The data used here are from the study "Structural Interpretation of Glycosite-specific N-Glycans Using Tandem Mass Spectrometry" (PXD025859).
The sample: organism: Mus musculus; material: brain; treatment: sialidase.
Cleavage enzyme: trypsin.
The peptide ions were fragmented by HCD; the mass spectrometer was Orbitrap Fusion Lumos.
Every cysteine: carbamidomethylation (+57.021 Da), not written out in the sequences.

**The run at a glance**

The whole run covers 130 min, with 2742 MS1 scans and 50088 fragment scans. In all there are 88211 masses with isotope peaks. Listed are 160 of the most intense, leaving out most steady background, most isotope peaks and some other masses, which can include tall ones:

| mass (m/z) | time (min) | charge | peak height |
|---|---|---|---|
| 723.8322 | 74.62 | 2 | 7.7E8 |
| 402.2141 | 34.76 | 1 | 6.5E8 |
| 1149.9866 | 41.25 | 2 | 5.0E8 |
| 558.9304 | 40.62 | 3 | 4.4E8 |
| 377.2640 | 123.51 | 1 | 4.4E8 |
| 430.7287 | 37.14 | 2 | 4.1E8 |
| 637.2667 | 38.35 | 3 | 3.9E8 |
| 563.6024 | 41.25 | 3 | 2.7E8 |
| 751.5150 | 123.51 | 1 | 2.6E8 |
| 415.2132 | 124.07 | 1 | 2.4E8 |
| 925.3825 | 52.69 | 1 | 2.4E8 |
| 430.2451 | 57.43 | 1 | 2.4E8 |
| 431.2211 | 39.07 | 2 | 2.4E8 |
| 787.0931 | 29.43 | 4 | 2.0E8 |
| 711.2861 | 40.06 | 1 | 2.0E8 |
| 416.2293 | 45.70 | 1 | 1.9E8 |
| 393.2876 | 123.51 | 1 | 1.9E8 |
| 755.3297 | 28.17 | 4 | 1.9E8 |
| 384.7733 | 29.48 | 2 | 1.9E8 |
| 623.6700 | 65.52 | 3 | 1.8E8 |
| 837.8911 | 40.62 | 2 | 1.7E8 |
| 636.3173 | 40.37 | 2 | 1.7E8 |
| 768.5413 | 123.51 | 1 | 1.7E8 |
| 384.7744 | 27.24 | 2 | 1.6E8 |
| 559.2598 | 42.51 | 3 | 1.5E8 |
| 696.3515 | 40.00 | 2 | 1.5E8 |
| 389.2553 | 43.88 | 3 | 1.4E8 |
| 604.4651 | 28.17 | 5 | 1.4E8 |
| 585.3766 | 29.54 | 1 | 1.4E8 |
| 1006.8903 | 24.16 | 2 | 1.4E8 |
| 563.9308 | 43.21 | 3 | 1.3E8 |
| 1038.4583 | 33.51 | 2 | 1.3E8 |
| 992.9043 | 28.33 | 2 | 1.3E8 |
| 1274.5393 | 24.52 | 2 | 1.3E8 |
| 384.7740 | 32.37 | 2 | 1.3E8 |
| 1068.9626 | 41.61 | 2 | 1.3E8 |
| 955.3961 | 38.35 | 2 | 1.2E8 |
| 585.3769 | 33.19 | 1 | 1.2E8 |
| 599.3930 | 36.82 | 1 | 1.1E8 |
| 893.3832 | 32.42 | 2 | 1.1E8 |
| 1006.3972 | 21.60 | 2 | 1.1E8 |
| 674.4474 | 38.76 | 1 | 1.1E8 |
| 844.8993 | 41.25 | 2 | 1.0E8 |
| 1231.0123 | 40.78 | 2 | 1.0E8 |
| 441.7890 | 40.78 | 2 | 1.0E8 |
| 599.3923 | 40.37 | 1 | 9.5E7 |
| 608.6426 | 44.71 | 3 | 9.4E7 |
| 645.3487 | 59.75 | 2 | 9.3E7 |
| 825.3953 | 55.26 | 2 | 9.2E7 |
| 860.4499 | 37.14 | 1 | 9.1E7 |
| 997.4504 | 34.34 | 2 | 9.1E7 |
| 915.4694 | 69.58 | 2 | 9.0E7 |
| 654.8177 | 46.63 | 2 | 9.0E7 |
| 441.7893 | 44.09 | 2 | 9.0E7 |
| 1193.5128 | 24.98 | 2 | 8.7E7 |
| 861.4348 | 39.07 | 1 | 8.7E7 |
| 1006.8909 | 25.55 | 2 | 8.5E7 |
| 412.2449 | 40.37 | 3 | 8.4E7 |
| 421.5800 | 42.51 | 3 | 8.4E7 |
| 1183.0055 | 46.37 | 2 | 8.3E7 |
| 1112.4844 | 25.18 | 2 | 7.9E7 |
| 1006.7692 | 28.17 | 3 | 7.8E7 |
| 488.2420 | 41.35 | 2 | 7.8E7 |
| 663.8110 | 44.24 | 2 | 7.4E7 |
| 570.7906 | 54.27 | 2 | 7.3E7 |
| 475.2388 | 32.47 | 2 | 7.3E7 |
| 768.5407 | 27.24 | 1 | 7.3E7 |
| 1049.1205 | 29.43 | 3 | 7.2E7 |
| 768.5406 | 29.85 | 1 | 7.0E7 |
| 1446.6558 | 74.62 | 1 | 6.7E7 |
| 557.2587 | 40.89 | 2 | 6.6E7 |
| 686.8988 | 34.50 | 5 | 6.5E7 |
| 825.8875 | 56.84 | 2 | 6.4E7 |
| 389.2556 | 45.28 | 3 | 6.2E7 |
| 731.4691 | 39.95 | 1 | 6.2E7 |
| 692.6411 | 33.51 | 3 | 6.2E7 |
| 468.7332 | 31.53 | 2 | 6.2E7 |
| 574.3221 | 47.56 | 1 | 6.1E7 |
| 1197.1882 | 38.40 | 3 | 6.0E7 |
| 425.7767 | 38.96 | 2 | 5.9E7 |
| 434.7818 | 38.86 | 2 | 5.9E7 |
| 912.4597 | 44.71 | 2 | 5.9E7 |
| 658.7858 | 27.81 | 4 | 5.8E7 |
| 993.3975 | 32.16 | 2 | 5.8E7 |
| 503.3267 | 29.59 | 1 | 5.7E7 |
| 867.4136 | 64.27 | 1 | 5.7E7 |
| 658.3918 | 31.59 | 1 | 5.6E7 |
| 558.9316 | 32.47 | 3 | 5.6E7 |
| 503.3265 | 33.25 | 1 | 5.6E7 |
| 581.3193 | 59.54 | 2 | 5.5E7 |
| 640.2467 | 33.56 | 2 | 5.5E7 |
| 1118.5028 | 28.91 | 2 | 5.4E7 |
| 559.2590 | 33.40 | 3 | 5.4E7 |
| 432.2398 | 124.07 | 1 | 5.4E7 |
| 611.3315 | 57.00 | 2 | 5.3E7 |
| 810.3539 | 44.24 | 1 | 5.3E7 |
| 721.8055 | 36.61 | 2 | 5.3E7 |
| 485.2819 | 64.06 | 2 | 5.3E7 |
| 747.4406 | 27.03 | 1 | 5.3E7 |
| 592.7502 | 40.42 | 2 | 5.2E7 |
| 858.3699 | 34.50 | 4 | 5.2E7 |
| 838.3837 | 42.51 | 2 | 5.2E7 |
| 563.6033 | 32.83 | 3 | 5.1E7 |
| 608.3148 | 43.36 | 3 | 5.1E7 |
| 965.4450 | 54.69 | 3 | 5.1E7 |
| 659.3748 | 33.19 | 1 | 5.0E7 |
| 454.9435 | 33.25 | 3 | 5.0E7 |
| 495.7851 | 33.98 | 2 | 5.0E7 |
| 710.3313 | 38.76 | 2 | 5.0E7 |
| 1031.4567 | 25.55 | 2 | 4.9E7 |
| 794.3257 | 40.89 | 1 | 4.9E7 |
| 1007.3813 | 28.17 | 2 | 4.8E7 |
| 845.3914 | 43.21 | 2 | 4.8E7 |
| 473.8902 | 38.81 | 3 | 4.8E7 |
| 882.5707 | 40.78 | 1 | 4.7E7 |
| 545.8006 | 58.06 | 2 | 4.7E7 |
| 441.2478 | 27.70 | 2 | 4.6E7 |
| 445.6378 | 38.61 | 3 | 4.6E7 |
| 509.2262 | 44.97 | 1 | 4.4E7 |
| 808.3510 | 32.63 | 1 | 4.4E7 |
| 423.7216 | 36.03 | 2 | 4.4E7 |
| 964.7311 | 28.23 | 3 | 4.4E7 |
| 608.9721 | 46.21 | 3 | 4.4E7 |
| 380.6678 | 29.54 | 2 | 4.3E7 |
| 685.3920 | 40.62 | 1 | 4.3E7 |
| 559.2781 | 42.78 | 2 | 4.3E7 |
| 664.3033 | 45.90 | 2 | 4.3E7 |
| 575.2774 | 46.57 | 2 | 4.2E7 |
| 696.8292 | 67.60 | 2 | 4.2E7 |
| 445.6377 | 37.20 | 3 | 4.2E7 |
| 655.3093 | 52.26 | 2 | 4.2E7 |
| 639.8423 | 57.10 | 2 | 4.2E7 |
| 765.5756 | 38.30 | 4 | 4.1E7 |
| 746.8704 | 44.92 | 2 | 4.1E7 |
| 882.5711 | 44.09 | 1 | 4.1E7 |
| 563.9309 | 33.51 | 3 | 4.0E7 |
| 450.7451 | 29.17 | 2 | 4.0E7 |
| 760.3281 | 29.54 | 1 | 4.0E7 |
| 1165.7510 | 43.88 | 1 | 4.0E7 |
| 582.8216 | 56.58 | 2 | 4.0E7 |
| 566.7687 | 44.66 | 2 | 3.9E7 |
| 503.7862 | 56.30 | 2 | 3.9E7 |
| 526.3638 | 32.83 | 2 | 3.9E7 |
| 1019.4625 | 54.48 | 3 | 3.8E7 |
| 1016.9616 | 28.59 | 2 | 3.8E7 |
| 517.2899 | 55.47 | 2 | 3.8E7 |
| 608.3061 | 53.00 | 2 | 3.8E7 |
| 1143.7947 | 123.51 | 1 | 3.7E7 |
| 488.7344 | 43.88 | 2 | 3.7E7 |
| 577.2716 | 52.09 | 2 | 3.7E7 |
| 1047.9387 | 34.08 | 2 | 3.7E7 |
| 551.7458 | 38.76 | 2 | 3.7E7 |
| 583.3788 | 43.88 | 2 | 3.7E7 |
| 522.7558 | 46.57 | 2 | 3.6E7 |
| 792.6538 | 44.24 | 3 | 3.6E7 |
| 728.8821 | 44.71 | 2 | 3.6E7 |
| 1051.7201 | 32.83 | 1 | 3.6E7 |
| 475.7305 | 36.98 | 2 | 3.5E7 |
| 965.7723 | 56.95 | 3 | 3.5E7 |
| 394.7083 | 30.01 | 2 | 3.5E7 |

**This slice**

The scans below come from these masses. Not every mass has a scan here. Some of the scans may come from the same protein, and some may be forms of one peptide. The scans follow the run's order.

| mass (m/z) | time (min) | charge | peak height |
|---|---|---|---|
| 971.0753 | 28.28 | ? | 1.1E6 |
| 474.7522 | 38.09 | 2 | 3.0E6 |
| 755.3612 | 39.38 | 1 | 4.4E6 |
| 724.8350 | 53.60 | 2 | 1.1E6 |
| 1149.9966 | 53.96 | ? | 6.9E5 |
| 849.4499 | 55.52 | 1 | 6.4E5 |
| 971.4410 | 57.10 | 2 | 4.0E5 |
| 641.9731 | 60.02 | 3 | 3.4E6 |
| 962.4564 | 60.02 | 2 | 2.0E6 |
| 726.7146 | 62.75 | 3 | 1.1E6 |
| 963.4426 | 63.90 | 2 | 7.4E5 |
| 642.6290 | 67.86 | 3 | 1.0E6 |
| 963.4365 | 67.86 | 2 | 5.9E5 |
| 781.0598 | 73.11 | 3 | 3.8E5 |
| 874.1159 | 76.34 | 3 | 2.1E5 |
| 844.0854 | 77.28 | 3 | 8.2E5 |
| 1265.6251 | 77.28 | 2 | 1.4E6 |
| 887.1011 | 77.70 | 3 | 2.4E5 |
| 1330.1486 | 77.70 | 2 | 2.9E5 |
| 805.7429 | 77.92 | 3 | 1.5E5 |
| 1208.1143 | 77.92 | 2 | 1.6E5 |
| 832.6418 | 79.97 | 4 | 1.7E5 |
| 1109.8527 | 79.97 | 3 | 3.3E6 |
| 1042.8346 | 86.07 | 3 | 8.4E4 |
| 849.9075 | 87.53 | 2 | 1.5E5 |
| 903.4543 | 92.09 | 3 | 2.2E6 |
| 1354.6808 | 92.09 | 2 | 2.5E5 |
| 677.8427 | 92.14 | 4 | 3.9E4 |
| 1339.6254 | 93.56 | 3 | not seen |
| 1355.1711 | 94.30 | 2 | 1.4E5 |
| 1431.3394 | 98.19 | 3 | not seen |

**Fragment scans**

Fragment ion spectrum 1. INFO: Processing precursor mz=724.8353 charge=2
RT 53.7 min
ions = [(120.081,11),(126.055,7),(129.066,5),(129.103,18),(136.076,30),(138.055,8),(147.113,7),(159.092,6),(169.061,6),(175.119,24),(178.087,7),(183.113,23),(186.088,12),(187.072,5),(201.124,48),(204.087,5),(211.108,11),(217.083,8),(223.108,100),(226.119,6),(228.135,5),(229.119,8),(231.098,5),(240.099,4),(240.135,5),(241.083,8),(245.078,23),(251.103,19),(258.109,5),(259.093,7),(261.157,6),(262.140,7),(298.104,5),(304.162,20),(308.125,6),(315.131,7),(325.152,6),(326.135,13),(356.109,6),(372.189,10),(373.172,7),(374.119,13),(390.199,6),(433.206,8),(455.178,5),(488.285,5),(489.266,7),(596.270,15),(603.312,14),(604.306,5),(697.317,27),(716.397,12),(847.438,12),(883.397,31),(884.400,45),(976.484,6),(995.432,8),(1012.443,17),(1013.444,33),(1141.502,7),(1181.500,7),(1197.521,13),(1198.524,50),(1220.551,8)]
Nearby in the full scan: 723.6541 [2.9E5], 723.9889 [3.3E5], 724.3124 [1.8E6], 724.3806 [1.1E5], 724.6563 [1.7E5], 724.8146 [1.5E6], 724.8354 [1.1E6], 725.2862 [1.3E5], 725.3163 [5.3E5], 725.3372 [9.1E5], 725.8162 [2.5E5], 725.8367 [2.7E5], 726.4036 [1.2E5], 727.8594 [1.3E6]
Proposed sequence: EVDEQ(+0.98)MLNVQN(+0.98)K
Chance of being right: 65%
Also possible: EVDEQ(+0.98)MLNVQ(+0.98)NK 30%
From: Tubulin beta-2B chain (Tubb2b, Q9CWF2) (or a close relative)
Fragment assignments, assuming the first:
mz,ion
147.113,y(1) +K
262.140,y(2) +N(+0.98)
390.199,y(3) +Q
489.266,y(4) +V
603.312,y(5) +N
716.397,y(6) +L
847.438,y(7) +M
976.484,y(8) +Q(+0.98)
1220.551,y(10) +DE
229.119,b(2) +EV
129.103,y(1)-H2O
372.189,y(3)-H2O
373.172,y(3)-NH3
211.108,b(2)-H2O
326.135,b(3)-H2O
455.178,b(4)-H2O
201.124,a(2)

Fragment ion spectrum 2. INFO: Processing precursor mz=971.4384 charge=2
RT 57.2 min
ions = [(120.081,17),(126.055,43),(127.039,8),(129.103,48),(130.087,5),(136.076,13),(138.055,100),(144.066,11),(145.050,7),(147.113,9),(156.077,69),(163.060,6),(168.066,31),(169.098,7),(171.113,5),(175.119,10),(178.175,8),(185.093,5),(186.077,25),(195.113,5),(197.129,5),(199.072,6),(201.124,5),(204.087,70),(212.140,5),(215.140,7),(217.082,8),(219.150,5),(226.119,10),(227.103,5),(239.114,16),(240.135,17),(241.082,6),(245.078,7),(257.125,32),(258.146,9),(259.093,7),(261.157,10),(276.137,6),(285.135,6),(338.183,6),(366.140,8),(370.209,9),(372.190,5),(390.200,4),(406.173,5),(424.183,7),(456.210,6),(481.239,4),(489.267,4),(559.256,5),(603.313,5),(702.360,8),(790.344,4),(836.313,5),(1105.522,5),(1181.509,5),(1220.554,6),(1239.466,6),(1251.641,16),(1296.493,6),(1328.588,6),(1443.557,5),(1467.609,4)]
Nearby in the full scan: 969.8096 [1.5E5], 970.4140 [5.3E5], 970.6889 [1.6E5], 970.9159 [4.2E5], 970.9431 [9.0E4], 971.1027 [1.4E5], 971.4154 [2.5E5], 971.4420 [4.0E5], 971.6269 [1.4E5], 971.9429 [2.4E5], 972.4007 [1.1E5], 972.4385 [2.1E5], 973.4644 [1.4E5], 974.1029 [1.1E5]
Proposed sequence: M(+15.99)SMKEVDEQ(+0.98)MLNVQ(+0.98)NK
Chance of being right: 60%
Also possible: MSM(+15.99)KEVDEQ(+0.98)MLNVQ(+0.98)NK 25%
From: Tubulin beta-2B chain (Tubb2b, Q9CWF2) (or a close relative), if the peptide is right
Fragment assignments, assuming the first:
mz,ion
147.113,y(1) +K
261.157,y(2) +N
390.200,y(3) +Q(+0.98)
489.267,y(4) +V
603.313,y(5) +N
1105.522,y(9)
1220.554,y(10) +D
129.103,y(1)-H2O
130.087,y(1)-NH3
372.190,y(3)-H2O
559.256,b(5)-CH4SO

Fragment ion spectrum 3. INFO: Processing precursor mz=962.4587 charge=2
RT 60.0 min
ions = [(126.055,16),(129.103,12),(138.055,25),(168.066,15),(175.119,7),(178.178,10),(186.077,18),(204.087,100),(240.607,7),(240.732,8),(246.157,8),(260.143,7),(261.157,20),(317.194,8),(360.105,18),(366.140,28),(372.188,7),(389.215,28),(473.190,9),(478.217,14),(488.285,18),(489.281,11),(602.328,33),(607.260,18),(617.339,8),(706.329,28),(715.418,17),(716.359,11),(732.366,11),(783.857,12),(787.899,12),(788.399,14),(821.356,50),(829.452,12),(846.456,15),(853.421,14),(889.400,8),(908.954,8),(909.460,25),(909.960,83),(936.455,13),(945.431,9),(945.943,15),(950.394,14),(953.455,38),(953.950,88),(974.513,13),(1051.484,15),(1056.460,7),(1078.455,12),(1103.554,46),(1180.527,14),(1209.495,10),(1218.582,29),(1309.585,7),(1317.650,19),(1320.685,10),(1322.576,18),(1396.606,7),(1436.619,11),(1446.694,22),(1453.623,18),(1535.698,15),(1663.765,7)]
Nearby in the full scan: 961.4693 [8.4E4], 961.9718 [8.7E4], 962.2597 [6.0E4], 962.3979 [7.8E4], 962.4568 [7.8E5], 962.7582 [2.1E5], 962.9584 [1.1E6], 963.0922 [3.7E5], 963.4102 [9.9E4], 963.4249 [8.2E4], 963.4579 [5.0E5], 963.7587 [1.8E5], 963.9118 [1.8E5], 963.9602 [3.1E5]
Proposed sequence: MSMKEVDEQMLNVQNK
Chance of being right: 99%
Also possible: none
From: Tubulin beta-2B chain (Tubb2b, Q9CWF2) (or a close relative)
Fragment assignments:
mz,ion
261.157,y(2) +NK
389.215,y(3) +Q
488.285,y(4) +V
602.328,y(5) +N
715.418,y(6) +L
846.456,y(7) +M
974.513,y(8) +Q
1103.554,y(9) +E
1218.582,y(10) +D
1317.650,y(11) +V
1446.694,y(12) +E
787.899,y(13)^2 +K
853.421,y(14)^2 +M
478.217,b(4)
607.260,b(5) +E
706.329,b(6) +V
821.356,b(7) +D
950.394,b(8) +E
1078.455,b(9) +Q
1209.495,b(10) +M
1322.576,b(11) +L
1436.619,b(12) +N
1535.698,b(13) +V
1663.765,b(14) +Q
889.400,b(15)^2 +N
129.103,y(1)-H2O
372.188,y(3)-NH3
953.455,parent-H2O^2
953.950,parent-NH3^2
260.143,internal MK
473.190,internal EVDE
788.399,y(13)^2 isotope

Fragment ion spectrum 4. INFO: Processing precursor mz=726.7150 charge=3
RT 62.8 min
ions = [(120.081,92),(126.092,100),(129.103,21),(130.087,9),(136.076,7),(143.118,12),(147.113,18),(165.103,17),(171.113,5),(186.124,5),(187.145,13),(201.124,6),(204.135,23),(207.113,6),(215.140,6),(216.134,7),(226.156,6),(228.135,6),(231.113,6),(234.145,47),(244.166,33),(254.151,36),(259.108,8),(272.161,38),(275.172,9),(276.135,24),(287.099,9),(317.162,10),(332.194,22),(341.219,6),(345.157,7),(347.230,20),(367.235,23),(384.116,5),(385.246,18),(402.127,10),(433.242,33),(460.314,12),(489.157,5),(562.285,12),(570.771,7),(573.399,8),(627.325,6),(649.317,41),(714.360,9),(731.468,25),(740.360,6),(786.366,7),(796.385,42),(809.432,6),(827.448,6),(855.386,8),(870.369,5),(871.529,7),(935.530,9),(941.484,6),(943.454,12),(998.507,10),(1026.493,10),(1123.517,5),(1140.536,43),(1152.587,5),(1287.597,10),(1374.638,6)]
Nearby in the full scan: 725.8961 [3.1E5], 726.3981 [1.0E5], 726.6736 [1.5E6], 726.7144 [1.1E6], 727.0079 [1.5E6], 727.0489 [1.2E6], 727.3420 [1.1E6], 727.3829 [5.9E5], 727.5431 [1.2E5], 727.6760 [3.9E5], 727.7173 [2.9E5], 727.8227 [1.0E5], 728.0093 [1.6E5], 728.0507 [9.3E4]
Proposed sequence: FQLTHSLGGGTGSGM(+15.99)GTLLISK
Chance of being right: 50%
Also possible: FQLTHSLGGGTGSGM(+15.99)GTLLLSK 50%
From: Tubulin beta-2B chain (Tubb2b, Q9CWF2) (or a close relative)
Fragment assignments, assuming the first:
mz,ion
147.113,y(1) +K
234.145,y(2) +S
347.230,y(3) +I
460.314,y(4) +L
573.399,y(5) +L
731.468,y(7) +GT
935.530,y(9) +GM(+15.99)
276.135,b(2) +FQ
627.325,b(5) +LTH
714.360,b(6) +S
827.448,b(7) +L
941.484,b(9) +GG
998.507,b(10) +G
129.103,y(1)-H2O
130.087,y(1)-NH3
216.134,y(2)-H2O
871.529,y(9)-CH4SO
259.108,b(2)-NH3
809.432,b(7)-H2O
228.135,internal LGG
254.151,internal GTL-H2O
272.161,internal GTL
385.246,internal GTLL
120.081,imm. F

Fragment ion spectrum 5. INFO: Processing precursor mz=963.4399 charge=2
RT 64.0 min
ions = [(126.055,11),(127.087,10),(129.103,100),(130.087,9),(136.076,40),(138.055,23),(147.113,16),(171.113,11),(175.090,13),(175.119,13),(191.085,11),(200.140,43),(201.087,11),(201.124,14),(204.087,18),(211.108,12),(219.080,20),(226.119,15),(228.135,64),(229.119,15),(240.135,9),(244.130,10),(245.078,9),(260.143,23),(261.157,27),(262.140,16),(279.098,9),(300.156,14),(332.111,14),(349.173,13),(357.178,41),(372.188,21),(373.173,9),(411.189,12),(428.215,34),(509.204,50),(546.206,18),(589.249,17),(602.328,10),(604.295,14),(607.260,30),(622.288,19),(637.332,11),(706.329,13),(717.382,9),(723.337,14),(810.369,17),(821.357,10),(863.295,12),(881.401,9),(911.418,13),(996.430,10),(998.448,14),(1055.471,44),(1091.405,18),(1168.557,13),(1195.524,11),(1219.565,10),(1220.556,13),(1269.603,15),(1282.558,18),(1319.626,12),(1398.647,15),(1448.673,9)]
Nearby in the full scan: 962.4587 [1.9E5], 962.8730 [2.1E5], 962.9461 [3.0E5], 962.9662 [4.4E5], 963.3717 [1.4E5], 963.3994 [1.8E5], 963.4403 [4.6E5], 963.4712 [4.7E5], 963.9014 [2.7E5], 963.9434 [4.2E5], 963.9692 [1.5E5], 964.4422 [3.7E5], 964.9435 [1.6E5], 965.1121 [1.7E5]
Proposed sequence: MSMKEVDEQMLN(+0.98)VQ(+0.98)NK
Chance of being right: 40%
Also possible: MSMKEVDEQMLN(+0.98)VQN(+0.98)K 30%; MSMKEVDEQMLNVQ(+0.98)N(+0.98)K 25%
From: Tubulin beta-2B chain (Tubb2b, Q9CWF2) (or a close relative)
Fragment assignments, assuming the first:
mz,ion
147.113,y(1) +K
261.157,y(2) +N
604.295,y(5) +N(+0.98)VQ(+0.98)
717.382,y(6) +L
1220.556,y(10)
1319.626,y(11) +V
1448.673,y(12) +E
219.080,b(2) +MS
607.260,b(5) +MKE
706.329,b(6) +V
821.357,b(7) +D
129.103,y(1)-H2O
130.087,y(1)-NH3
244.130,y(2)-NH3
372.188,y(3)-H2O
373.173,y(3)-NH3
332.111,b(3)-H2O
589.249,b(5)-H2O
191.085,a(2)

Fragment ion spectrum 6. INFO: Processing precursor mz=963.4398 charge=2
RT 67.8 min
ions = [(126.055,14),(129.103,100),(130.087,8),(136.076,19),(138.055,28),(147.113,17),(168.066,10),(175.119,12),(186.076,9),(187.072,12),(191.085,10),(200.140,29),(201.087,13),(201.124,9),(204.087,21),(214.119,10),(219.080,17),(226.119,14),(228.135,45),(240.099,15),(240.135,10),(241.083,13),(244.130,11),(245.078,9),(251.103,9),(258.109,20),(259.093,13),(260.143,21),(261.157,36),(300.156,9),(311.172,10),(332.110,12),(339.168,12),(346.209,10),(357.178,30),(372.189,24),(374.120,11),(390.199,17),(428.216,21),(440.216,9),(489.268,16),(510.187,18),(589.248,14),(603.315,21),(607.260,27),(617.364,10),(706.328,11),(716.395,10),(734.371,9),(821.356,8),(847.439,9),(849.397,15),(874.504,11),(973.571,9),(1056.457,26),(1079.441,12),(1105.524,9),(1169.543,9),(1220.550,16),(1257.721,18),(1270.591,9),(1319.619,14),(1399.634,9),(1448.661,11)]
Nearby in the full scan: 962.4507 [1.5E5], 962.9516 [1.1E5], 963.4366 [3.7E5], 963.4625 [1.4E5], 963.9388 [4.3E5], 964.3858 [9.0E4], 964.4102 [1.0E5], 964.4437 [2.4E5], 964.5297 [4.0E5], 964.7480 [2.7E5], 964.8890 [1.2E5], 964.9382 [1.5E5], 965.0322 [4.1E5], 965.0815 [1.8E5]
Compared with scan 3, the neutral mass is about 1.96 Da heavier. Recurring here: that scan's b(5), b(6), b(7) and y(2). Shifted by that mass: scan 3's y(9) to 1105.524, y(10) to 1220.550, y(11) to 1319.619, y(12) to 1448.661.
Proposed sequence: MSMKEVDEQ(+0.98)MLNVQ(+0.98)NK
Chance of being right: 95%
Also possible: none
From: Tubulin beta-2B chain (Tubb2b, Q9CWF2) (or a close relative)
Fragment assignments:
mz,ion
147.113,y(1) +K
261.157,y(2) +N
390.199,y(3) +Q(+0.98)
489.268,y(4) +V
603.315,y(5) +N
716.395,y(6) +L
847.439,y(7) +M
1105.524,y(9) +EQ(+0.98)
1220.550,y(10) +D
1319.619,y(11) +V
1448.661,y(12) +E
219.080,b(2) +MS
607.260,b(5) +MKE
706.328,b(6) +V
821.356,b(7) +D
1079.441,b(9) +EQ(+0.98)
129.103,y(1)-H2O
130.087,y(1)-NH3
244.130,y(2)-NH3
372.189,y(3)-H2O
332.110,b(3)-H2O
589.248,b(5)-H2O
191.085,a(2)
374.120,internal DEQ(+0.98)

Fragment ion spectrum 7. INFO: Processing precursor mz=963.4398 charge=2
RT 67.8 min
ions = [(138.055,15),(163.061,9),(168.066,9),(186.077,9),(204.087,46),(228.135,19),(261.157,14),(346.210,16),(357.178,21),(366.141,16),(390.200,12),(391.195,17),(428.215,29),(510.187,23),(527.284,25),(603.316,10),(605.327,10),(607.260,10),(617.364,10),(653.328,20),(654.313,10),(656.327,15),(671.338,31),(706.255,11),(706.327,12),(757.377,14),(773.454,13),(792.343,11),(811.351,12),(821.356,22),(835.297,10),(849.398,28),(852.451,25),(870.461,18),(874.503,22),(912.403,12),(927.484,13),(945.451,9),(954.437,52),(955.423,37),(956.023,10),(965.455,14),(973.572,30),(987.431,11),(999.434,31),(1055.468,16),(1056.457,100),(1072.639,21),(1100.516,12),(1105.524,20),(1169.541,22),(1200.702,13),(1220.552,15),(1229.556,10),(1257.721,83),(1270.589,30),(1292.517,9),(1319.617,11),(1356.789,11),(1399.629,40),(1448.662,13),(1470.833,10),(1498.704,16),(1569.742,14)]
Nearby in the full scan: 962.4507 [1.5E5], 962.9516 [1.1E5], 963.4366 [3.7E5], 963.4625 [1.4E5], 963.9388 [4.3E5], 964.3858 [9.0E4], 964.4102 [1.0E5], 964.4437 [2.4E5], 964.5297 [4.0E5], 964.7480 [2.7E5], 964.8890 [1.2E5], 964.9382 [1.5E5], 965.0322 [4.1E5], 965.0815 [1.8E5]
The same precursor as scan 6 and at about the same time. Recurring here: scan 6's b(7), y(2), y(3), y(5), y(9), y(10), y(11) and y(12).
Proposed sequence: MSMKEVDEQ(+0.98)MLNVQ(+0.98)NK
Chance of being right: 80%
Also possible: none
From: Tubulin beta-2B chain (Tubb2b, Q9CWF2) (or a close relative), if the peptide is right
Fragment assignments:
mz,ion
261.157,y(2) +NK
390.200,y(3) +Q(+0.98)
603.316,y(5) +NV
1105.524,y(9)
1220.552,y(10) +D
1319.617,y(11) +V
1448.662,y(12) +E
607.260,b(5)
706.327,b(6) +V
821.356,b(7) +D
954.437,parent-H2O^2

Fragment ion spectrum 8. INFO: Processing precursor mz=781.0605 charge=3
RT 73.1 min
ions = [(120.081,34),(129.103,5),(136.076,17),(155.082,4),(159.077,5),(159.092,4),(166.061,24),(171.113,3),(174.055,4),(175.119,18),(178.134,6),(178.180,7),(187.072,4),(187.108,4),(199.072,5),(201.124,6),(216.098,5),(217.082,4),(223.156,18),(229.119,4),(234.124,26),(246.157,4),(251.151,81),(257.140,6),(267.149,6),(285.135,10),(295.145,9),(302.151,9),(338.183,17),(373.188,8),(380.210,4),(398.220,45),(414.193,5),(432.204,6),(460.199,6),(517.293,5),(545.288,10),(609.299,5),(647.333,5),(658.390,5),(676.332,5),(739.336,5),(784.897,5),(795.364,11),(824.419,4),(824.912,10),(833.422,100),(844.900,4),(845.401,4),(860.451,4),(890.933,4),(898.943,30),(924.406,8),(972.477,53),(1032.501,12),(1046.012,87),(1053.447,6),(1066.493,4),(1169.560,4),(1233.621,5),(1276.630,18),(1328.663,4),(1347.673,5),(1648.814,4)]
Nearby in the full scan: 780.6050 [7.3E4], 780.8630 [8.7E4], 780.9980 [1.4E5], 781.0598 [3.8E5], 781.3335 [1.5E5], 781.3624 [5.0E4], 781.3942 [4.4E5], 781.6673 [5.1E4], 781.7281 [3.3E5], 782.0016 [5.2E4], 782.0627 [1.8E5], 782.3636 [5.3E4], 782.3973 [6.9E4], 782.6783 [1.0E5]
Proposed sequence: LHFFMPGFAPLTSRGSQQ(+0.98)YR
Chance of being right: 60%
Also possible: LHFFMPGFAPLTSRGSQ(+0.98)QYR 30%
From: Tubulin beta-2B chain (Tubb2b, Q9CWF2) (or a close relative)
Fragment assignments, assuming the first:
mz,ion
175.119,y(1) +R
338.183,y(2) +Y
739.336,y(6)
647.333,y(11)^2
784.897,y(14)^2 +GFA
833.422,y(15)^2 +P
898.943,y(16)^2 +M
972.477,y(17)^2 +F
1046.012,y(18)^2 +F
251.151,b(2) +LH
398.220,b(3) +F
545.288,b(4) +F
676.332,b(5) +M
1066.493,y(9)-NH3
1276.630,y(11)-NH3
1347.673,y(12)-NH3
1648.814,y(15)-NH3
824.419,y(15)-H2O^2
824.912,y(15)-NH3^2
380.210,b(3)-H2O
223.156,a(2)
517.293,a(4)
155.082,internal PG
216.098,internal SQ
257.140,internal HF-CO
267.149,internal FF-CO
285.135,internal HF
295.145,internal FF
302.151,internal PGF
373.188,internal PGFA
432.204,internal HFF
120.081,imm. F
136.076,imm. Y

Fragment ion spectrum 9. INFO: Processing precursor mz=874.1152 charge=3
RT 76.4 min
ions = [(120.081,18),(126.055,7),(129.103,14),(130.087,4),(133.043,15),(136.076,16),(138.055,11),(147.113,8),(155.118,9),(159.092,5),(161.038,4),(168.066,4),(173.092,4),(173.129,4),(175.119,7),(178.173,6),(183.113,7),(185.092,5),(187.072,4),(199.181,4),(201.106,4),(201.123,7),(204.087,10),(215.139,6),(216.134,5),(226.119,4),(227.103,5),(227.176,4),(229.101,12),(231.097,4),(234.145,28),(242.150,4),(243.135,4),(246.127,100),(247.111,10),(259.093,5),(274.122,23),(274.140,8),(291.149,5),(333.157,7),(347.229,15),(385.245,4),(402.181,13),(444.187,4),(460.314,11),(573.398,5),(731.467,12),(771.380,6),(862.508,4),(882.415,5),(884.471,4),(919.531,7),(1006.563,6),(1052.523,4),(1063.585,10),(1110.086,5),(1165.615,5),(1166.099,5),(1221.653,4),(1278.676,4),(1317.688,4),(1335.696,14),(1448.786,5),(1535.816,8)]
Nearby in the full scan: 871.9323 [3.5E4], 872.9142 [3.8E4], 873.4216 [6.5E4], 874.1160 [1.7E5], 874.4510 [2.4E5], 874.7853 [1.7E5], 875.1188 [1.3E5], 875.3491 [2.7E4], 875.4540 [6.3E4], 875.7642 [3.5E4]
Proposed sequence: CLQGFQLTHSLGGGTGSGMGTLLISK
Chance of being right: 50%
Also possible: CLQGFQLTHSLGGGTGSGMGTLLLSK 50%
From: Tubulin beta-2B chain (Tubb2b, Q9CWF2) (or a close relative)
Fragment assignments, assuming the first:
mz,ion
147.113,y(1) +K
234.145,y(2) +S
347.229,y(3) +I
460.314,y(4) +L
573.398,y(5) +L
731.467,y(7) +GT
862.508,y(8) +M
919.531,y(9) +G
1006.563,y(10) +S
1063.585,y(11) +G
1221.653,y(13) +GT
1278.676,y(14) +G
1335.696,y(15) +G
1448.786,y(16) +L
1535.816,y(17) +S
1110.086,y(23)^2
274.122,b(2) +CL
402.181,b(3) +Q
129.103,y(1)-H2O
130.087,y(1)-NH3
216.134,y(2)-H2O
1317.688,y(15)-H2O
133.043,a(1)
246.127,a(2)
173.129,internal SL-CO
183.113,internal SL-H2O
199.181,internal LL-CO
201.123,internal SL
215.139,internal LT
227.176,internal LL
242.150,internal LQ
333.157,internal QGF
385.245,internal GTLL
120.081,imm. F

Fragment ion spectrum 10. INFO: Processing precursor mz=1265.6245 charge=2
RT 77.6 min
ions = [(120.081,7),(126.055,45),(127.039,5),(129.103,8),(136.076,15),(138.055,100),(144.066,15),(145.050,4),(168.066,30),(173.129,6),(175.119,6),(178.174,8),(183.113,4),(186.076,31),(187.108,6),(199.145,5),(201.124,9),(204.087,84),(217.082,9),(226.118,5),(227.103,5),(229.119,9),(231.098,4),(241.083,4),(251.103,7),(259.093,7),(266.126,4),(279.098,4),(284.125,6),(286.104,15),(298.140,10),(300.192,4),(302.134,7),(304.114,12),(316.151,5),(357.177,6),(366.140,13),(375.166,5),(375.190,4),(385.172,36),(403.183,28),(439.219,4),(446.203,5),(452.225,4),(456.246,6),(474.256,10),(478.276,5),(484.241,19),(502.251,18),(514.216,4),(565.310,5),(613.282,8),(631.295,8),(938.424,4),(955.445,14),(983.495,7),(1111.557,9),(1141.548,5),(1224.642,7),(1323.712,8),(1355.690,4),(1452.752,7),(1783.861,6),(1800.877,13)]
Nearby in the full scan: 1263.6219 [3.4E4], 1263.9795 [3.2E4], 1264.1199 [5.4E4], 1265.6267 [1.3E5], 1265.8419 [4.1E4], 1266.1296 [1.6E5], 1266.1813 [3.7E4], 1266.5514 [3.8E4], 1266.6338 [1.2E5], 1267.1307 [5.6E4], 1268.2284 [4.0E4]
Proposed sequence: VSDTVVEPYNATLSVHQLVENTD
Chance of being right: 85%
Also possible: none
From: Tubulin beta-2B chain (Tubb2b, Q9CWF2) (or a close relative)
Fragment assignments:
mz,ion
955.445,y(8)
1141.548,y(10) +SV
1355.690,y(12) +TL
1800.877,y(16)
187.108,b(2) +VS
302.134,b(3) +D
403.183,b(4) +T
502.251,b(5) +V
217.082,y(2)-H2O
938.424,y(8)-NH3
1783.861,y(16)-NH3
284.125,b(3)-H2O
385.172,b(4)-H2O
484.241,b(5)-H2O
375.190,a(4)
474.256,a(5)
286.104,internal SDT-H2O
298.140,internal DTV-H2O
300.192,internal TVV
304.114,internal SDT
316.151,internal DTV
375.166,internal PYN
446.203,internal PYNA
452.225,internal SVHQ
456.246,internal LVEN
478.276,internal VHQL
136.076,imm. Y

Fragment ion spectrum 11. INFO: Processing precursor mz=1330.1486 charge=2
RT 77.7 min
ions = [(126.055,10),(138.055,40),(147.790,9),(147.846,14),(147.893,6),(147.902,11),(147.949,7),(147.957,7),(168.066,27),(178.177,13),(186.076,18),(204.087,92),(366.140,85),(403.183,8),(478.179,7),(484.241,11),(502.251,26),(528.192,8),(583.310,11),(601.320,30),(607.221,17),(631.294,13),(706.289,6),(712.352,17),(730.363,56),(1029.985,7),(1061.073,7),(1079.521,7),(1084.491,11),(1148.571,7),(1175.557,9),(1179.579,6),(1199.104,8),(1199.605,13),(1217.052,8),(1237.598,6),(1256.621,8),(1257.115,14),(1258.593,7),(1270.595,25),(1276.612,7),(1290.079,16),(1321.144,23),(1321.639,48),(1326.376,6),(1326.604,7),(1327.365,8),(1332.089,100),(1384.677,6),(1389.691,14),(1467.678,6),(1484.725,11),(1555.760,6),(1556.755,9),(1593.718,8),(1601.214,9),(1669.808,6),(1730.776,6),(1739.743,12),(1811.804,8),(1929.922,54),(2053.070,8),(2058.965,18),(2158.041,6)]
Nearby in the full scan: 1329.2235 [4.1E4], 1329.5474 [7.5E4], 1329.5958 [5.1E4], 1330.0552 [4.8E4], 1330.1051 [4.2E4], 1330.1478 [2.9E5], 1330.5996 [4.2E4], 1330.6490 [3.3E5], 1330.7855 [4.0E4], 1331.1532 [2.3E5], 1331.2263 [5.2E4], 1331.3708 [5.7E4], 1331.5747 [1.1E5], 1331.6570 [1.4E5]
Relative to scan 10, the neutral mass is about 129.05 Da heavier. Recurring here: scan 10's b(4) and b(5). Shifted by that mass: scan 10's y(8) to 1084.491 (y(9) here), y(10) to 1270.595 (y(11) here), y(12) to 1484.725 (y(13) here), y(16) to 1929.922 (y(17) here).
Proposed sequence: VSDTVVEPYNATLSVHQLVENTDE
Chance of being right: 99%
Also possible: none
From: Tubulin beta-2B chain (Tubb2b, Q9CWF2) (or a close relative)
Fragment assignments:
mz,ion
478.179,y(4)
607.221,y(5) +E
706.289,y(6) +V
1084.491,y(9) +HQL
1270.595,y(11) +SV
1484.725,y(13) +TL
1555.760,y(14) +A
1669.808,y(15) +N
1929.922,y(17) +PY
2058.965,y(18) +E
1029.985,y(18)^2
2158.041,y(19) +V
1079.521,y(19)^2
1179.579,y(21)^2 +TV
403.183,b(4)
502.251,b(5) +V
601.320,b(6) +V
730.363,b(7) +E
1175.557,b(11)
1276.612,b(12) +T
1389.691,b(13) +L
2053.070,b(19)
1148.571,b(21)^2 +EN
1199.104,b(22)^2 +T
1256.621,b(23)^2 +D
484.241,b(5)-H2O
583.310,b(6)-H2O
712.352,b(7)-H2O
1258.593,b(12)-H2O
1321.144,parent-H2O^2
1321.639,parent-NH3^2
1199.605,b(22)^2 isotope
1257.115,b(23)^2 isotope
1556.755,y(14) isotope

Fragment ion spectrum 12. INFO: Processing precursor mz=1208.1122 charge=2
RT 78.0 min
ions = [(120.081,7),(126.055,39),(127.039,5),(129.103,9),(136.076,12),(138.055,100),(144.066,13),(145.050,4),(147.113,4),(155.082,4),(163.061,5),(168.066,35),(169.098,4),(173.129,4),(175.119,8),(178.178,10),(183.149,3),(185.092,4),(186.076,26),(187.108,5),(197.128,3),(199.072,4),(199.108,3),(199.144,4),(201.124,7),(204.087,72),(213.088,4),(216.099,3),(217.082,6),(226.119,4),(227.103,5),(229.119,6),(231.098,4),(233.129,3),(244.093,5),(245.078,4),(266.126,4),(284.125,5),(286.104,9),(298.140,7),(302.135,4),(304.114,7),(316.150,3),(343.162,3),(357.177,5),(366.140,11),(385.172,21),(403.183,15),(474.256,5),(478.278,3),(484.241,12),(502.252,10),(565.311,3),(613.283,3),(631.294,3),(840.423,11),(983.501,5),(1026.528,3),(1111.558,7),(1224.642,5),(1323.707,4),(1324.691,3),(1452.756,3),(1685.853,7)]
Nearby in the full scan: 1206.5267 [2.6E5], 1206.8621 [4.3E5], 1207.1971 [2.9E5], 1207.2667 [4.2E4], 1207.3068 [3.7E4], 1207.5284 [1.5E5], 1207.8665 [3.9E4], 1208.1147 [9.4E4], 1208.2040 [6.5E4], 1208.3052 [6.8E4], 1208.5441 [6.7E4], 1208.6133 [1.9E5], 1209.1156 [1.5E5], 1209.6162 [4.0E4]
Against scan 10, this peptide measures about 115.02 Da lighter. The peaks in common include scan 10's b(2), b(3), b(4) and b(5). Moved by the same mass: scan 10's y(8) to 840.423 (y(7) here), y(10) to 1026.528 (y(9) here), y(16) to 1685.853 (y(15) here).
Proposed sequence: VSDTVVEPYNATLSVHQLVENT
Chance of being right: 85%
Also possible: none
From: Tubulin beta-2B chain (Tubb2b, Q9CWF2) (or a close relative)
Fragment assignments:
mz,ion
840.423,y(7)
1026.528,y(9) +SV
1685.853,y(15)
187.108,b(2) +VS
302.135,b(3) +D
403.183,b(4) +T
502.252,b(5) +V
216.099,y(2)-H2O
217.082,y(2)-NH3
169.098,b(2)-H2O
284.125,b(3)-H2O
385.172,b(4)-H2O
484.241,b(5)-H2O
474.256,a(5)
136.076,imm. Y

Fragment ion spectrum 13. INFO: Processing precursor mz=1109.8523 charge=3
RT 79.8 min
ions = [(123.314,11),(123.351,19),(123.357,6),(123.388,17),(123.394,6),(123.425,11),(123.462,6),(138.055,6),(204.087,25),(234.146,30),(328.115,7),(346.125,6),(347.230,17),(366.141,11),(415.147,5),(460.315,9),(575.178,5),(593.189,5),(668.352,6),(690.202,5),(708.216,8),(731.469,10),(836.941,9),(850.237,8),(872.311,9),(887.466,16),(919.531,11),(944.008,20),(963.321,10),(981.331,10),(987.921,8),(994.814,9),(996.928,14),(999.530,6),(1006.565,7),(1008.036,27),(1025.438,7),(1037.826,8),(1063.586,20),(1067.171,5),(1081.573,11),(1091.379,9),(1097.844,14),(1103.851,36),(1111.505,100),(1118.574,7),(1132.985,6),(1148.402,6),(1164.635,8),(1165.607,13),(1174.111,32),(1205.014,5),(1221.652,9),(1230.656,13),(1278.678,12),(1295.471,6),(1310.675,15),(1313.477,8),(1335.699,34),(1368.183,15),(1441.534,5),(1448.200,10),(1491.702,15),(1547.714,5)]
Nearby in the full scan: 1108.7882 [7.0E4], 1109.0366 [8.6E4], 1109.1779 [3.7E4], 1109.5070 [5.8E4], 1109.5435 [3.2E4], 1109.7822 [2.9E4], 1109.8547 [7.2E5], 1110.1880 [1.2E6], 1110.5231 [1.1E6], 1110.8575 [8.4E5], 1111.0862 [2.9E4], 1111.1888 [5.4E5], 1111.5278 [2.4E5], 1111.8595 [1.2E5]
Proposed sequence: ESESCDCLQGFQLTHSLGGGTGSGMGTLLISK
Chance of being right: 99%
Also possible: none
From: Tubulin beta-2B chain (Tubb2b, Q9CWF2) (or a close relative)
Fragment assignments:
mz,ion
234.146,y(2) +SK
347.230,y(3) +I
460.315,y(4) +L
731.469,y(7) +GTL
919.531,y(9) +GM
1006.565,y(10) +S
1063.586,y(11) +G
1164.635,y(12) +T
1221.652,y(13) +G
1278.678,y(14) +G
1335.699,y(15) +G
668.352,y(15)^2
836.941,y(18)^2 +HSL
887.466,y(19)^2 +T
944.008,y(20)^2 +L
1008.036,y(21)^2 +Q
1081.573,y(22)^2 +F
1174.111,y(24)^2 +QG
1230.656,y(25)^2 +L
1310.675,y(26)^2 +C
1368.183,y(27)^2 +D
1448.200,y(28)^2 +C
1491.702,y(29)^2 +S
994.814,y(29)^3
1037.826,y(30)^3 +E
346.125,b(3) +ESE
593.189,b(5) +SC
708.216,b(6) +D
981.331,b(8) +CL
1313.477,b(11) +QGF
1441.534,b(12) +Q
996.928,b(17)^2
1025.438,b(18)^2 +G
1132.985,b(21)^2 +GGT
1205.014,b(23)^2 +GS
1547.714,b(30)^2
999.530,y(21)-NH3^2
1165.607,y(24)-NH3^2
328.115,b(3)-H2O
415.147,b(4)-H2O
575.178,b(5)-H2O
690.202,b(6)-H2O
850.237,b(7)-H2O
963.321,b(8)-H2O
1091.379,b(9)-H2O
1148.402,b(10)-H2O
1295.471,b(11)-H2O
987.921,b(17)-H2O^2
1103.851,parent-H2O^3

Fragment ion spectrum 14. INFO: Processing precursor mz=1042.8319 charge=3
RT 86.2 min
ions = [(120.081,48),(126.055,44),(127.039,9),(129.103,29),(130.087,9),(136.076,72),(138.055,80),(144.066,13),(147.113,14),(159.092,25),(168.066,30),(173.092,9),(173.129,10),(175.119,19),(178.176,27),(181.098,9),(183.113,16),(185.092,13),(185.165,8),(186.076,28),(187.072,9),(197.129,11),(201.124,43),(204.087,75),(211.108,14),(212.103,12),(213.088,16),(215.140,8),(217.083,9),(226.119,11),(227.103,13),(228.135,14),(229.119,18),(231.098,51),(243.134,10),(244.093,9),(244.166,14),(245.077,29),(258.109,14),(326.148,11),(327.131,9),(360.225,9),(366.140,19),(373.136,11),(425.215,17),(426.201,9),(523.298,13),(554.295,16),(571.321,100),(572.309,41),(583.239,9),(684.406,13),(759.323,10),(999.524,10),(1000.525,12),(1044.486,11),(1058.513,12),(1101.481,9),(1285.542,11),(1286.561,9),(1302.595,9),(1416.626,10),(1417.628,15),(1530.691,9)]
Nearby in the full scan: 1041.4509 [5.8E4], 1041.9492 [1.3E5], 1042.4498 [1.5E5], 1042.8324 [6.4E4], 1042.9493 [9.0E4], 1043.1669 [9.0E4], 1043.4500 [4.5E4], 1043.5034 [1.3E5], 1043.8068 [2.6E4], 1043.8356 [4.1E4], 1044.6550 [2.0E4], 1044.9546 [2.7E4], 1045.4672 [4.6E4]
Proposed sequence: EVDEQMLN(+0.98)VQ(+0.98)NKNSSYFVEWIPNNVK
Chance of being right: 10%
Also possible: EVDEQMLNVQ(+0.98)NKN(+0.98)SSYFVEWIPNNVK 10%; EVDEQMLN(+0.98)VQN(+0.98)KNSSYFVEWIPNNVK 10%; EVDEQMLNVQ(+0.98)N(+0.98)KNSSYFVEWIPNNVK 10%
From: Tubulin beta-2B chain (Tubb2b, Q9CWF2) (or a close relative), if the peptide is right
Fragment assignments, assuming the first:
mz,ion
147.113,y(1) +K
360.225,y(3) +NV
571.321,y(5) +PN
684.406,y(6) +I
999.524,y(8) +EW
229.119,b(2) +EV
129.103,y(1)-H2O
130.087,y(1)-NH3
554.295,y(5)-NH3
211.108,b(2)-H2O
583.239,b(5)-H2O
201.124,a(2)
326.148,internal PNN
373.136,internal DEQ
425.215,internal PNNV
120.081,imm. F
136.076,imm. Y
159.092,imm. W

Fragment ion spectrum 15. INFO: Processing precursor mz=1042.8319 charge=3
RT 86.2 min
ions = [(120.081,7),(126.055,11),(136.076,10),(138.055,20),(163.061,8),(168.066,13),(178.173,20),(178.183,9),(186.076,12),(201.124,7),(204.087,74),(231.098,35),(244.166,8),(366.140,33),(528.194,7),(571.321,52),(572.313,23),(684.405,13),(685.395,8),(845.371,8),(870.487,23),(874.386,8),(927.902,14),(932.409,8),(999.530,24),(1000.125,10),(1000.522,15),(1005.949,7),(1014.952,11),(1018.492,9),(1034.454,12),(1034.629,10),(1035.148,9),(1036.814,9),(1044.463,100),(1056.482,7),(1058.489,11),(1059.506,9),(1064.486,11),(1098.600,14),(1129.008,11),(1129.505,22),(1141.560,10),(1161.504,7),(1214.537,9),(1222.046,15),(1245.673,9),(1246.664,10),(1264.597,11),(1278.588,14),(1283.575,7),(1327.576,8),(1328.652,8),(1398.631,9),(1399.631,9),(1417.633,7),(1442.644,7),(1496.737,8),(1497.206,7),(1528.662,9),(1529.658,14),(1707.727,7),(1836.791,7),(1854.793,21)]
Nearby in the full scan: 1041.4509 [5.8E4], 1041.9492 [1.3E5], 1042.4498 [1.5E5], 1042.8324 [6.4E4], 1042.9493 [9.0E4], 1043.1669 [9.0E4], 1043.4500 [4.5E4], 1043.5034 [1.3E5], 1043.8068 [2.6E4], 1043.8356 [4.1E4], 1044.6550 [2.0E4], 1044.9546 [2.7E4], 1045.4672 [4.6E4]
Proposed sequence: EVDEQMLNVQN(+0.98)KN(+0.98)SSYFVEWIPNNVK
Chance of being right: 30%
Also possible: EVDEQMLNVQ(+0.98)NKN(+0.98)SSYFVEWIPNNVK 25%; EVDEQMLNVQ(+0.98)N(+0.98)KNSSYFVEWIPNNVK 15%
From: Tubulin beta-2B chain (Tubb2b, Q9CWF2) (or a close relative), if the peptide is right
Fragment assignments, assuming the first:
mz,ion
571.321,y(5)
684.405,y(6) +I
870.487,y(7) +W
999.530,y(8) +E
1098.600,y(9) +V
1245.673,y(10) +F
1141.560,y(19)^2
845.371,b(7)
1058.489,b(9) +NV
1014.952,b(17)^2
1064.486,b(18)^2 +V
1129.008,b(19)^2 +E
1222.046,b(20)^2 +W
1278.588,b(21)^2 +I
932.409,b(16)-H2O^2
1005.949,b(17)-H2O^2
201.124,a(2)
120.081,imm. F
136.076,imm. Y
1129.505,b(19)^2 isotope

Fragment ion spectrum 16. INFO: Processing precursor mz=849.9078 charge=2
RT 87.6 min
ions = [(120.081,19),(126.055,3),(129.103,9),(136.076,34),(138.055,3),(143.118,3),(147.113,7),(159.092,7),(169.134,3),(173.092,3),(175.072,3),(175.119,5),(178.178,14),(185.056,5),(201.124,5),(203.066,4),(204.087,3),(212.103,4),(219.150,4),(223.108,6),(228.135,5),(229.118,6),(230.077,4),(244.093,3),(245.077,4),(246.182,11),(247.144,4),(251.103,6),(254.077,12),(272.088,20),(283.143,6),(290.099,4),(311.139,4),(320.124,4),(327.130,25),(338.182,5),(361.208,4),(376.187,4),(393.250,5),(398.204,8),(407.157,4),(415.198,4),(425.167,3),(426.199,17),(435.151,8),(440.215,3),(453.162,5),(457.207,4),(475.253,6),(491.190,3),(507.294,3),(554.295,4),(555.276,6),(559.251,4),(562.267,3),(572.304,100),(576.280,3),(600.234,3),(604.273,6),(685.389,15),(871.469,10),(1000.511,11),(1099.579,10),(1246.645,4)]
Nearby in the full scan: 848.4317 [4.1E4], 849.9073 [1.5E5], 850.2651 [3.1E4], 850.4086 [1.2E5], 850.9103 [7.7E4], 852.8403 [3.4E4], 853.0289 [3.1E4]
Proposed sequence: N(+0.98)SSYFVEWIPNN(+0.98)VK
Chance of being right: 95%
Also possible: none
From: Tubulin beta-2B chain (Tubb2b, Q9CWF2) (or a close relative)
Fragment assignments:
mz,ion
147.113,y(1) +K
246.182,y(2) +V
361.208,y(3) +N(+0.98)
475.253,y(4) +N
572.304,y(5) +P
685.389,y(6) +I
871.469,y(7) +W
1000.511,y(8) +E
1099.579,y(9) +V
1246.645,y(10) +F
203.066,b(2) +N(+0.98)S
290.099,b(3) +S
453.162,b(4) +Y
600.234,b(5) +F
129.103,y(1)-H2O
555.276,y(5)-NH3
185.056,b(2)-H2O
272.088,b(3)-H2O
435.151,b(4)-H2O
175.072,a(2)
425.167,a(4)
201.124,internal VE-CO
212.103,internal PN
219.150,internal FV-CO
223.108,internal SY-CO
229.118,internal VE
230.077,internal NN(+0.98)
247.144,internal FV
251.103,internal SY
283.143,internal YF-CO
311.139,internal YF
327.130,internal PNN(+0.98)
376.187,internal FVE
415.198,internal VEW
426.199,internal PNN(+0.98)V
440.215,internal IPNN(+0.98)
562.267,internal FVEW
120.081,imm. F
136.076,imm. Y
159.092,imm. W

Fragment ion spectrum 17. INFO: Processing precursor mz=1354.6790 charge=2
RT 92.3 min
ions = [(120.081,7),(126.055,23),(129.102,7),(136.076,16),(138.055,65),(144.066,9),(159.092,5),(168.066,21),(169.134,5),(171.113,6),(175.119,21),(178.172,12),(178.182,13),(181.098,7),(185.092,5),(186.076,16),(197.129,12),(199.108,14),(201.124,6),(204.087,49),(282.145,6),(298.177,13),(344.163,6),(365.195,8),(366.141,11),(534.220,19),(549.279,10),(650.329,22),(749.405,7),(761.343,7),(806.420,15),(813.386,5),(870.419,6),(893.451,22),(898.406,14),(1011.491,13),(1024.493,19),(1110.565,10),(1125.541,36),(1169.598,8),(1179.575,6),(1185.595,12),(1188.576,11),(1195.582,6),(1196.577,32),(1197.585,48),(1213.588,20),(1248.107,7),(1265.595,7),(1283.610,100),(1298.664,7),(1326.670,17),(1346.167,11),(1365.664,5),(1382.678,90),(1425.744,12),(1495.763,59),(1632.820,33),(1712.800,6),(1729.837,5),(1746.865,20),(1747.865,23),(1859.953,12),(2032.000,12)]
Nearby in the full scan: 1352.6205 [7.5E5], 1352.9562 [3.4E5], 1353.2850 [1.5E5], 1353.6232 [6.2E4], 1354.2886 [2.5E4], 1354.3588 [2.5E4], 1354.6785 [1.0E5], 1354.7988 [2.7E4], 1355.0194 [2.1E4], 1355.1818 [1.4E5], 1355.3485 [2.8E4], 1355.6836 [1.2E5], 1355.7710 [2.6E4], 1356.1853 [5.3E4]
Proposed sequence: LTTPTYGDLNHLVSATMSGVTTCLR
Chance of being right: 99%
Also possible: none
From: Tubulin beta-2B chain (Tubb2b, Q9CWF2) (or a close relative)
Fragment assignments:
mz,ion
175.119,y(1) +R
549.279,y(4) +TCL
650.329,y(5) +T
749.405,y(6) +V
806.420,y(7) +G
893.451,y(8) +S
1024.493,y(9) +M
1125.541,y(10) +T
1196.577,y(11) +A
1283.610,y(12) +S
1382.678,y(13) +V
1495.763,y(14) +L
1632.820,y(15) +H
1746.865,y(16) +N
1859.953,y(17) +L
2032.000,y(19) +GD
1213.588,b(11)
1326.670,b(12) +L
1425.744,b(13) +V
1265.595,y(12)-H2O
1365.664,y(13)-NH3
1729.837,y(16)-NH3
1188.576,y(22)-NH3^2
197.129,b(2)-H2O
298.177,b(3)-H2O
1195.582,b(11)-H2O
1185.595,a(11)
1346.167,parent-NH3^2
171.113,internal TP-CO
181.098,internal TP-H2O
199.108,internal TP
201.124,internal VT
365.195,internal LNH
534.220,internal PTYGD
136.076,imm. Y
1747.865,y(16) isotope

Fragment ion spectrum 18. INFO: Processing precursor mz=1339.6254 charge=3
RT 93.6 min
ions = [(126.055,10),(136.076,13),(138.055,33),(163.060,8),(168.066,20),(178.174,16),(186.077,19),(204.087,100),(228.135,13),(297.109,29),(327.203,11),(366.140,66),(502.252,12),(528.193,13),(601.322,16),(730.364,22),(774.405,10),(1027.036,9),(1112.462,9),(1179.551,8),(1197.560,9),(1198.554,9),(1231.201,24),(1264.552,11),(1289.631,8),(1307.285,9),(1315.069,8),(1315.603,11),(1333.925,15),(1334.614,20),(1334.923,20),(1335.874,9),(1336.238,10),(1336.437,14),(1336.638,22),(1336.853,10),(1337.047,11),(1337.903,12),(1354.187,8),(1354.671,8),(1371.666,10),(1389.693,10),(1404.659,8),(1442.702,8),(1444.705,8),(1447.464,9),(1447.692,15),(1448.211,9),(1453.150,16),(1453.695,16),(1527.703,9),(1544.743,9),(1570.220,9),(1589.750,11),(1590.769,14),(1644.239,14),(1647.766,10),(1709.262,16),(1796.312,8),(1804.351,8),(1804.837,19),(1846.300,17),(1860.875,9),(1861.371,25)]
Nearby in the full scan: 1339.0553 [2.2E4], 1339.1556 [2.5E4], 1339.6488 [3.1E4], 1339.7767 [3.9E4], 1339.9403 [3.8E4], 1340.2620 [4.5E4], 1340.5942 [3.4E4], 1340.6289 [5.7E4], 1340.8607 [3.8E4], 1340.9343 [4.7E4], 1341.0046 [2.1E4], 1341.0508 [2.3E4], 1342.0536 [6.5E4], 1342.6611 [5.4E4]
Compared with scan 11, this peptide measures about 1357.57 Da heavier. The peaks in common include that scan's b(5), b(6), b(7) and b(13).
Proposed sequence: VSDTVVEPYNATLSVHQLVENTDETYCIDNEALYD
Chance of being right: 90%
Also possible: none
From: Tubulin beta-2B chain (Tubb2b, Q9CWF2) (or a close relative)
Fragment assignments:
mz,ion
297.109,y(2) +YD
1112.462,y(9)
1644.239,y(28)^2
502.252,b(5)
601.322,b(6) +V
730.364,b(7) +E
1389.693,b(13)
1027.036,b(19)^2
1371.666,b(25)^2
1589.750,b(28)^2 +YCI
1860.875,b(33)^2
136.076,imm. Y
1861.371,b(33)^2 isotope

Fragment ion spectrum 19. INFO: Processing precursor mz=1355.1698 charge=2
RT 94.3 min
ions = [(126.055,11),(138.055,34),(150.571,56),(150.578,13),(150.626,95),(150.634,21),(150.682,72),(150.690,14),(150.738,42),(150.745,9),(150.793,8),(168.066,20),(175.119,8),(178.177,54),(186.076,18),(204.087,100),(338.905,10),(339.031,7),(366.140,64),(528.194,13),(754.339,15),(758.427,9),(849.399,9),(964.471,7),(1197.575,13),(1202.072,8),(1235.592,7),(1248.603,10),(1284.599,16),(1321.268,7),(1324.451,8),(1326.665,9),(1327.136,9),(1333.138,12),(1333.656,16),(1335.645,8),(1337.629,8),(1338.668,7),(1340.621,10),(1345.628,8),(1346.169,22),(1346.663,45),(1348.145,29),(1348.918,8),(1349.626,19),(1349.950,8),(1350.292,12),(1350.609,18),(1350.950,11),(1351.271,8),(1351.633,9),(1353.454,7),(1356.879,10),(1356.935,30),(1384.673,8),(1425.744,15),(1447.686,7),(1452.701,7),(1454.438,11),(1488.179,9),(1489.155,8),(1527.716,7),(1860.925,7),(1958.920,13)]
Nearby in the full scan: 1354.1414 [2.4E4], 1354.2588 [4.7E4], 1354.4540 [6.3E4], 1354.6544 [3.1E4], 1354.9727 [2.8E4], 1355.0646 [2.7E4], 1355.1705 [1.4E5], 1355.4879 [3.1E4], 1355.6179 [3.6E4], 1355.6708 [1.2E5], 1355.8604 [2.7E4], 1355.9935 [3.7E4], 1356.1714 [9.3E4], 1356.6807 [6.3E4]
Proposed sequence: no peptide assigned

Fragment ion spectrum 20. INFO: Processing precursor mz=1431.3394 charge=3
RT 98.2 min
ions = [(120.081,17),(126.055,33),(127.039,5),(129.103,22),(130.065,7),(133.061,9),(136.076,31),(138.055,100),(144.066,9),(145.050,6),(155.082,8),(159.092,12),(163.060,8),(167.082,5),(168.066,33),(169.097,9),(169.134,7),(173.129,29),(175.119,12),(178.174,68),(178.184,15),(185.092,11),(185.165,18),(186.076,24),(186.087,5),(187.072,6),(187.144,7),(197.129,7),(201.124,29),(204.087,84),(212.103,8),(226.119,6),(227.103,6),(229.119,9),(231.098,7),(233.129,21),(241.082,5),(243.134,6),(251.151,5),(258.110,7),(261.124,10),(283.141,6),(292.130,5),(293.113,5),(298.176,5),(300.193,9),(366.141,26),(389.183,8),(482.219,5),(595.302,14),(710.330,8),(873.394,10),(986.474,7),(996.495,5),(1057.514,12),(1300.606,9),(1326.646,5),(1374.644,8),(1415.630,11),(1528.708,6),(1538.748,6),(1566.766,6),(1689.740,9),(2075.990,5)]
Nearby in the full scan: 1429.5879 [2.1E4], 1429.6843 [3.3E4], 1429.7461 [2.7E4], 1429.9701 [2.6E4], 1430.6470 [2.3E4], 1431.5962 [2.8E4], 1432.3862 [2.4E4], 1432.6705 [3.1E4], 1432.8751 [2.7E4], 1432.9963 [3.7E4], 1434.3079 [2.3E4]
Proposed sequence: TVVEPYNATLSVHQLVENTDETYCIDNEALYDICFR
Chance of being right: 90%
Also possible: none
From: Tubulin beta-2B chain (Tubb2b, Q9CWF2) (or a close relative)
Fragment assignments:
mz,ion
175.119,y(1) +R
482.219,y(3) +CF
595.302,y(4) +I
710.330,y(5) +D
873.394,y(6) +Y
986.474,y(7) +L
1057.514,y(8) +A
1300.606,y(10) +NE
1415.630,y(11) +D
1528.708,y(12) +I
201.124,b(2) +TV
300.193,b(3) +V
173.129,a(2)
120.081,imm. F
136.076,imm. Y

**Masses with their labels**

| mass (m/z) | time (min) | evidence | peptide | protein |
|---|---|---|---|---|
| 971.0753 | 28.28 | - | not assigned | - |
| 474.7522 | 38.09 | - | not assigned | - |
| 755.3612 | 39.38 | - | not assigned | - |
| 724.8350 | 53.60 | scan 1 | EVDEQ(+0.98)MLNVQN(+0.98)K (site uncertain) | Tubb2b (or a close relative) |
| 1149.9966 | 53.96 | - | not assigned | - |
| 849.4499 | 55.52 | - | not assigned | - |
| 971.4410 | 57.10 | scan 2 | M(+15.99)SMKEVDEQ(+0.98)MLNVQ(+0.98)NK (uncertain) | Tubb2b (or a close relative), if the peptide is right |
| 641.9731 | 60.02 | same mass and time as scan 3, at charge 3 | MSMKEVDEQMLNVQNK | Tubb2b (or a close relative) |
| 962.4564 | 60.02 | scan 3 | MSMKEVDEQMLNVQNK | Tubb2b (or a close relative) |
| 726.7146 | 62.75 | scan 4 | FQLTHSLGGGTGSGM(+15.99)GTLLISK (I or L uncertain) | Tubb2b (or a close relative) |
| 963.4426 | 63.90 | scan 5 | MSMKEVDEQMLN(+0.98)VQ(+0.98)NK (site uncertain) | Tubb2b (or a close relative) |
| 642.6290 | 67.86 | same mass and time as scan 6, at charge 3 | MSMKEVDEQ(+0.98)MLNVQ(+0.98)NK | Tubb2b (or a close relative) |
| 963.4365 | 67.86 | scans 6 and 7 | MSMKEVDEQ(+0.98)MLNVQ(+0.98)NK | Tubb2b (or a close relative) |
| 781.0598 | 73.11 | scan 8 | LHFFMPGFAPLTSRGSQQ(+0.98)YR (site uncertain) | Tubb2b (or a close relative) |
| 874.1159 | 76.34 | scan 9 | CLQGFQLTHSLGGGTGSGMGTLLISK (I or L uncertain) | Tubb2b (or a close relative) |
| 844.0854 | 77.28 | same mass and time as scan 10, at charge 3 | VSDTVVEPYNATLSVHQLVENTD | Tubb2b (or a close relative) |
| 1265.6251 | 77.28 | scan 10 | VSDTVVEPYNATLSVHQLVENTD | Tubb2b (or a close relative) |
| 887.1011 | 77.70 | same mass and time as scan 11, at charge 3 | VSDTVVEPYNATLSVHQLVENTDE | Tubb2b (or a close relative) |
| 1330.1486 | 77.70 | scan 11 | VSDTVVEPYNATLSVHQLVENTDE | Tubb2b (or a close relative) |
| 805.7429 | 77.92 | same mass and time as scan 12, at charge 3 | VSDTVVEPYNATLSVHQLVENT | Tubb2b (or a close relative) |
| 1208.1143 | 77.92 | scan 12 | VSDTVVEPYNATLSVHQLVENT | Tubb2b (or a close relative) |
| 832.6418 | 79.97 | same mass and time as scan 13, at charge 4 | ESESCDCLQGFQLTHSLGGGTGSGMGTLLISK | Tubb2b (or a close relative) |
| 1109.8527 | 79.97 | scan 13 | ESESCDCLQGFQLTHSLGGGTGSGMGTLLISK | Tubb2b (or a close relative) |
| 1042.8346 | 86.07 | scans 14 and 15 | EVDEQMLNVQN(+0.98)KN(+0.98)SSYFVEWIPNNVK (only a guess) | Tubb2b (or a close relative), if the peptide is right |
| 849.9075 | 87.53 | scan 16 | N(+0.98)SSYFVEWIPNN(+0.98)VK | Tubb2b (or a close relative) |
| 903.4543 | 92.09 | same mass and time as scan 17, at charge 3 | LTTPTYGDLNHLVSATMSGVTTCLR | Tubb2b (or a close relative) |
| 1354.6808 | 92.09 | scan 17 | LTTPTYGDLNHLVSATMSGVTTCLR | Tubb2b (or a close relative) |
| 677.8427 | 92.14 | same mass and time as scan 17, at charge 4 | LTTPTYGDLNHLVSATMSGVTTCLR | Tubb2b (or a close relative) |
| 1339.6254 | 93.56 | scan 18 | VSDTVVEPYNATLSVHQLVENTDETYCIDNEALYD | Tubb2b (or a close relative) |
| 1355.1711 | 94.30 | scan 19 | not assigned | - |
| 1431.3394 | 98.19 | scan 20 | TVVEPYNATLSVHQLVENTDETYCIDNEALYDICFR | Tubb2b (or a close relative) |

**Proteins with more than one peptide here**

- Scans 1, 3, 4, 5, 6, 8, 9, 10, 11, 12, 13, 16, 17, 18 and 20: 13 peptides of Tubulin beta-2B chain (Tubb2b, Q9CWF2). These scans cover residues 123-154, 175-213, 217-241, 263-282 and 321-350 of its 445 residues. Each could also come from a close relative. Scans 2, 7, 14 and 15 may belong here too.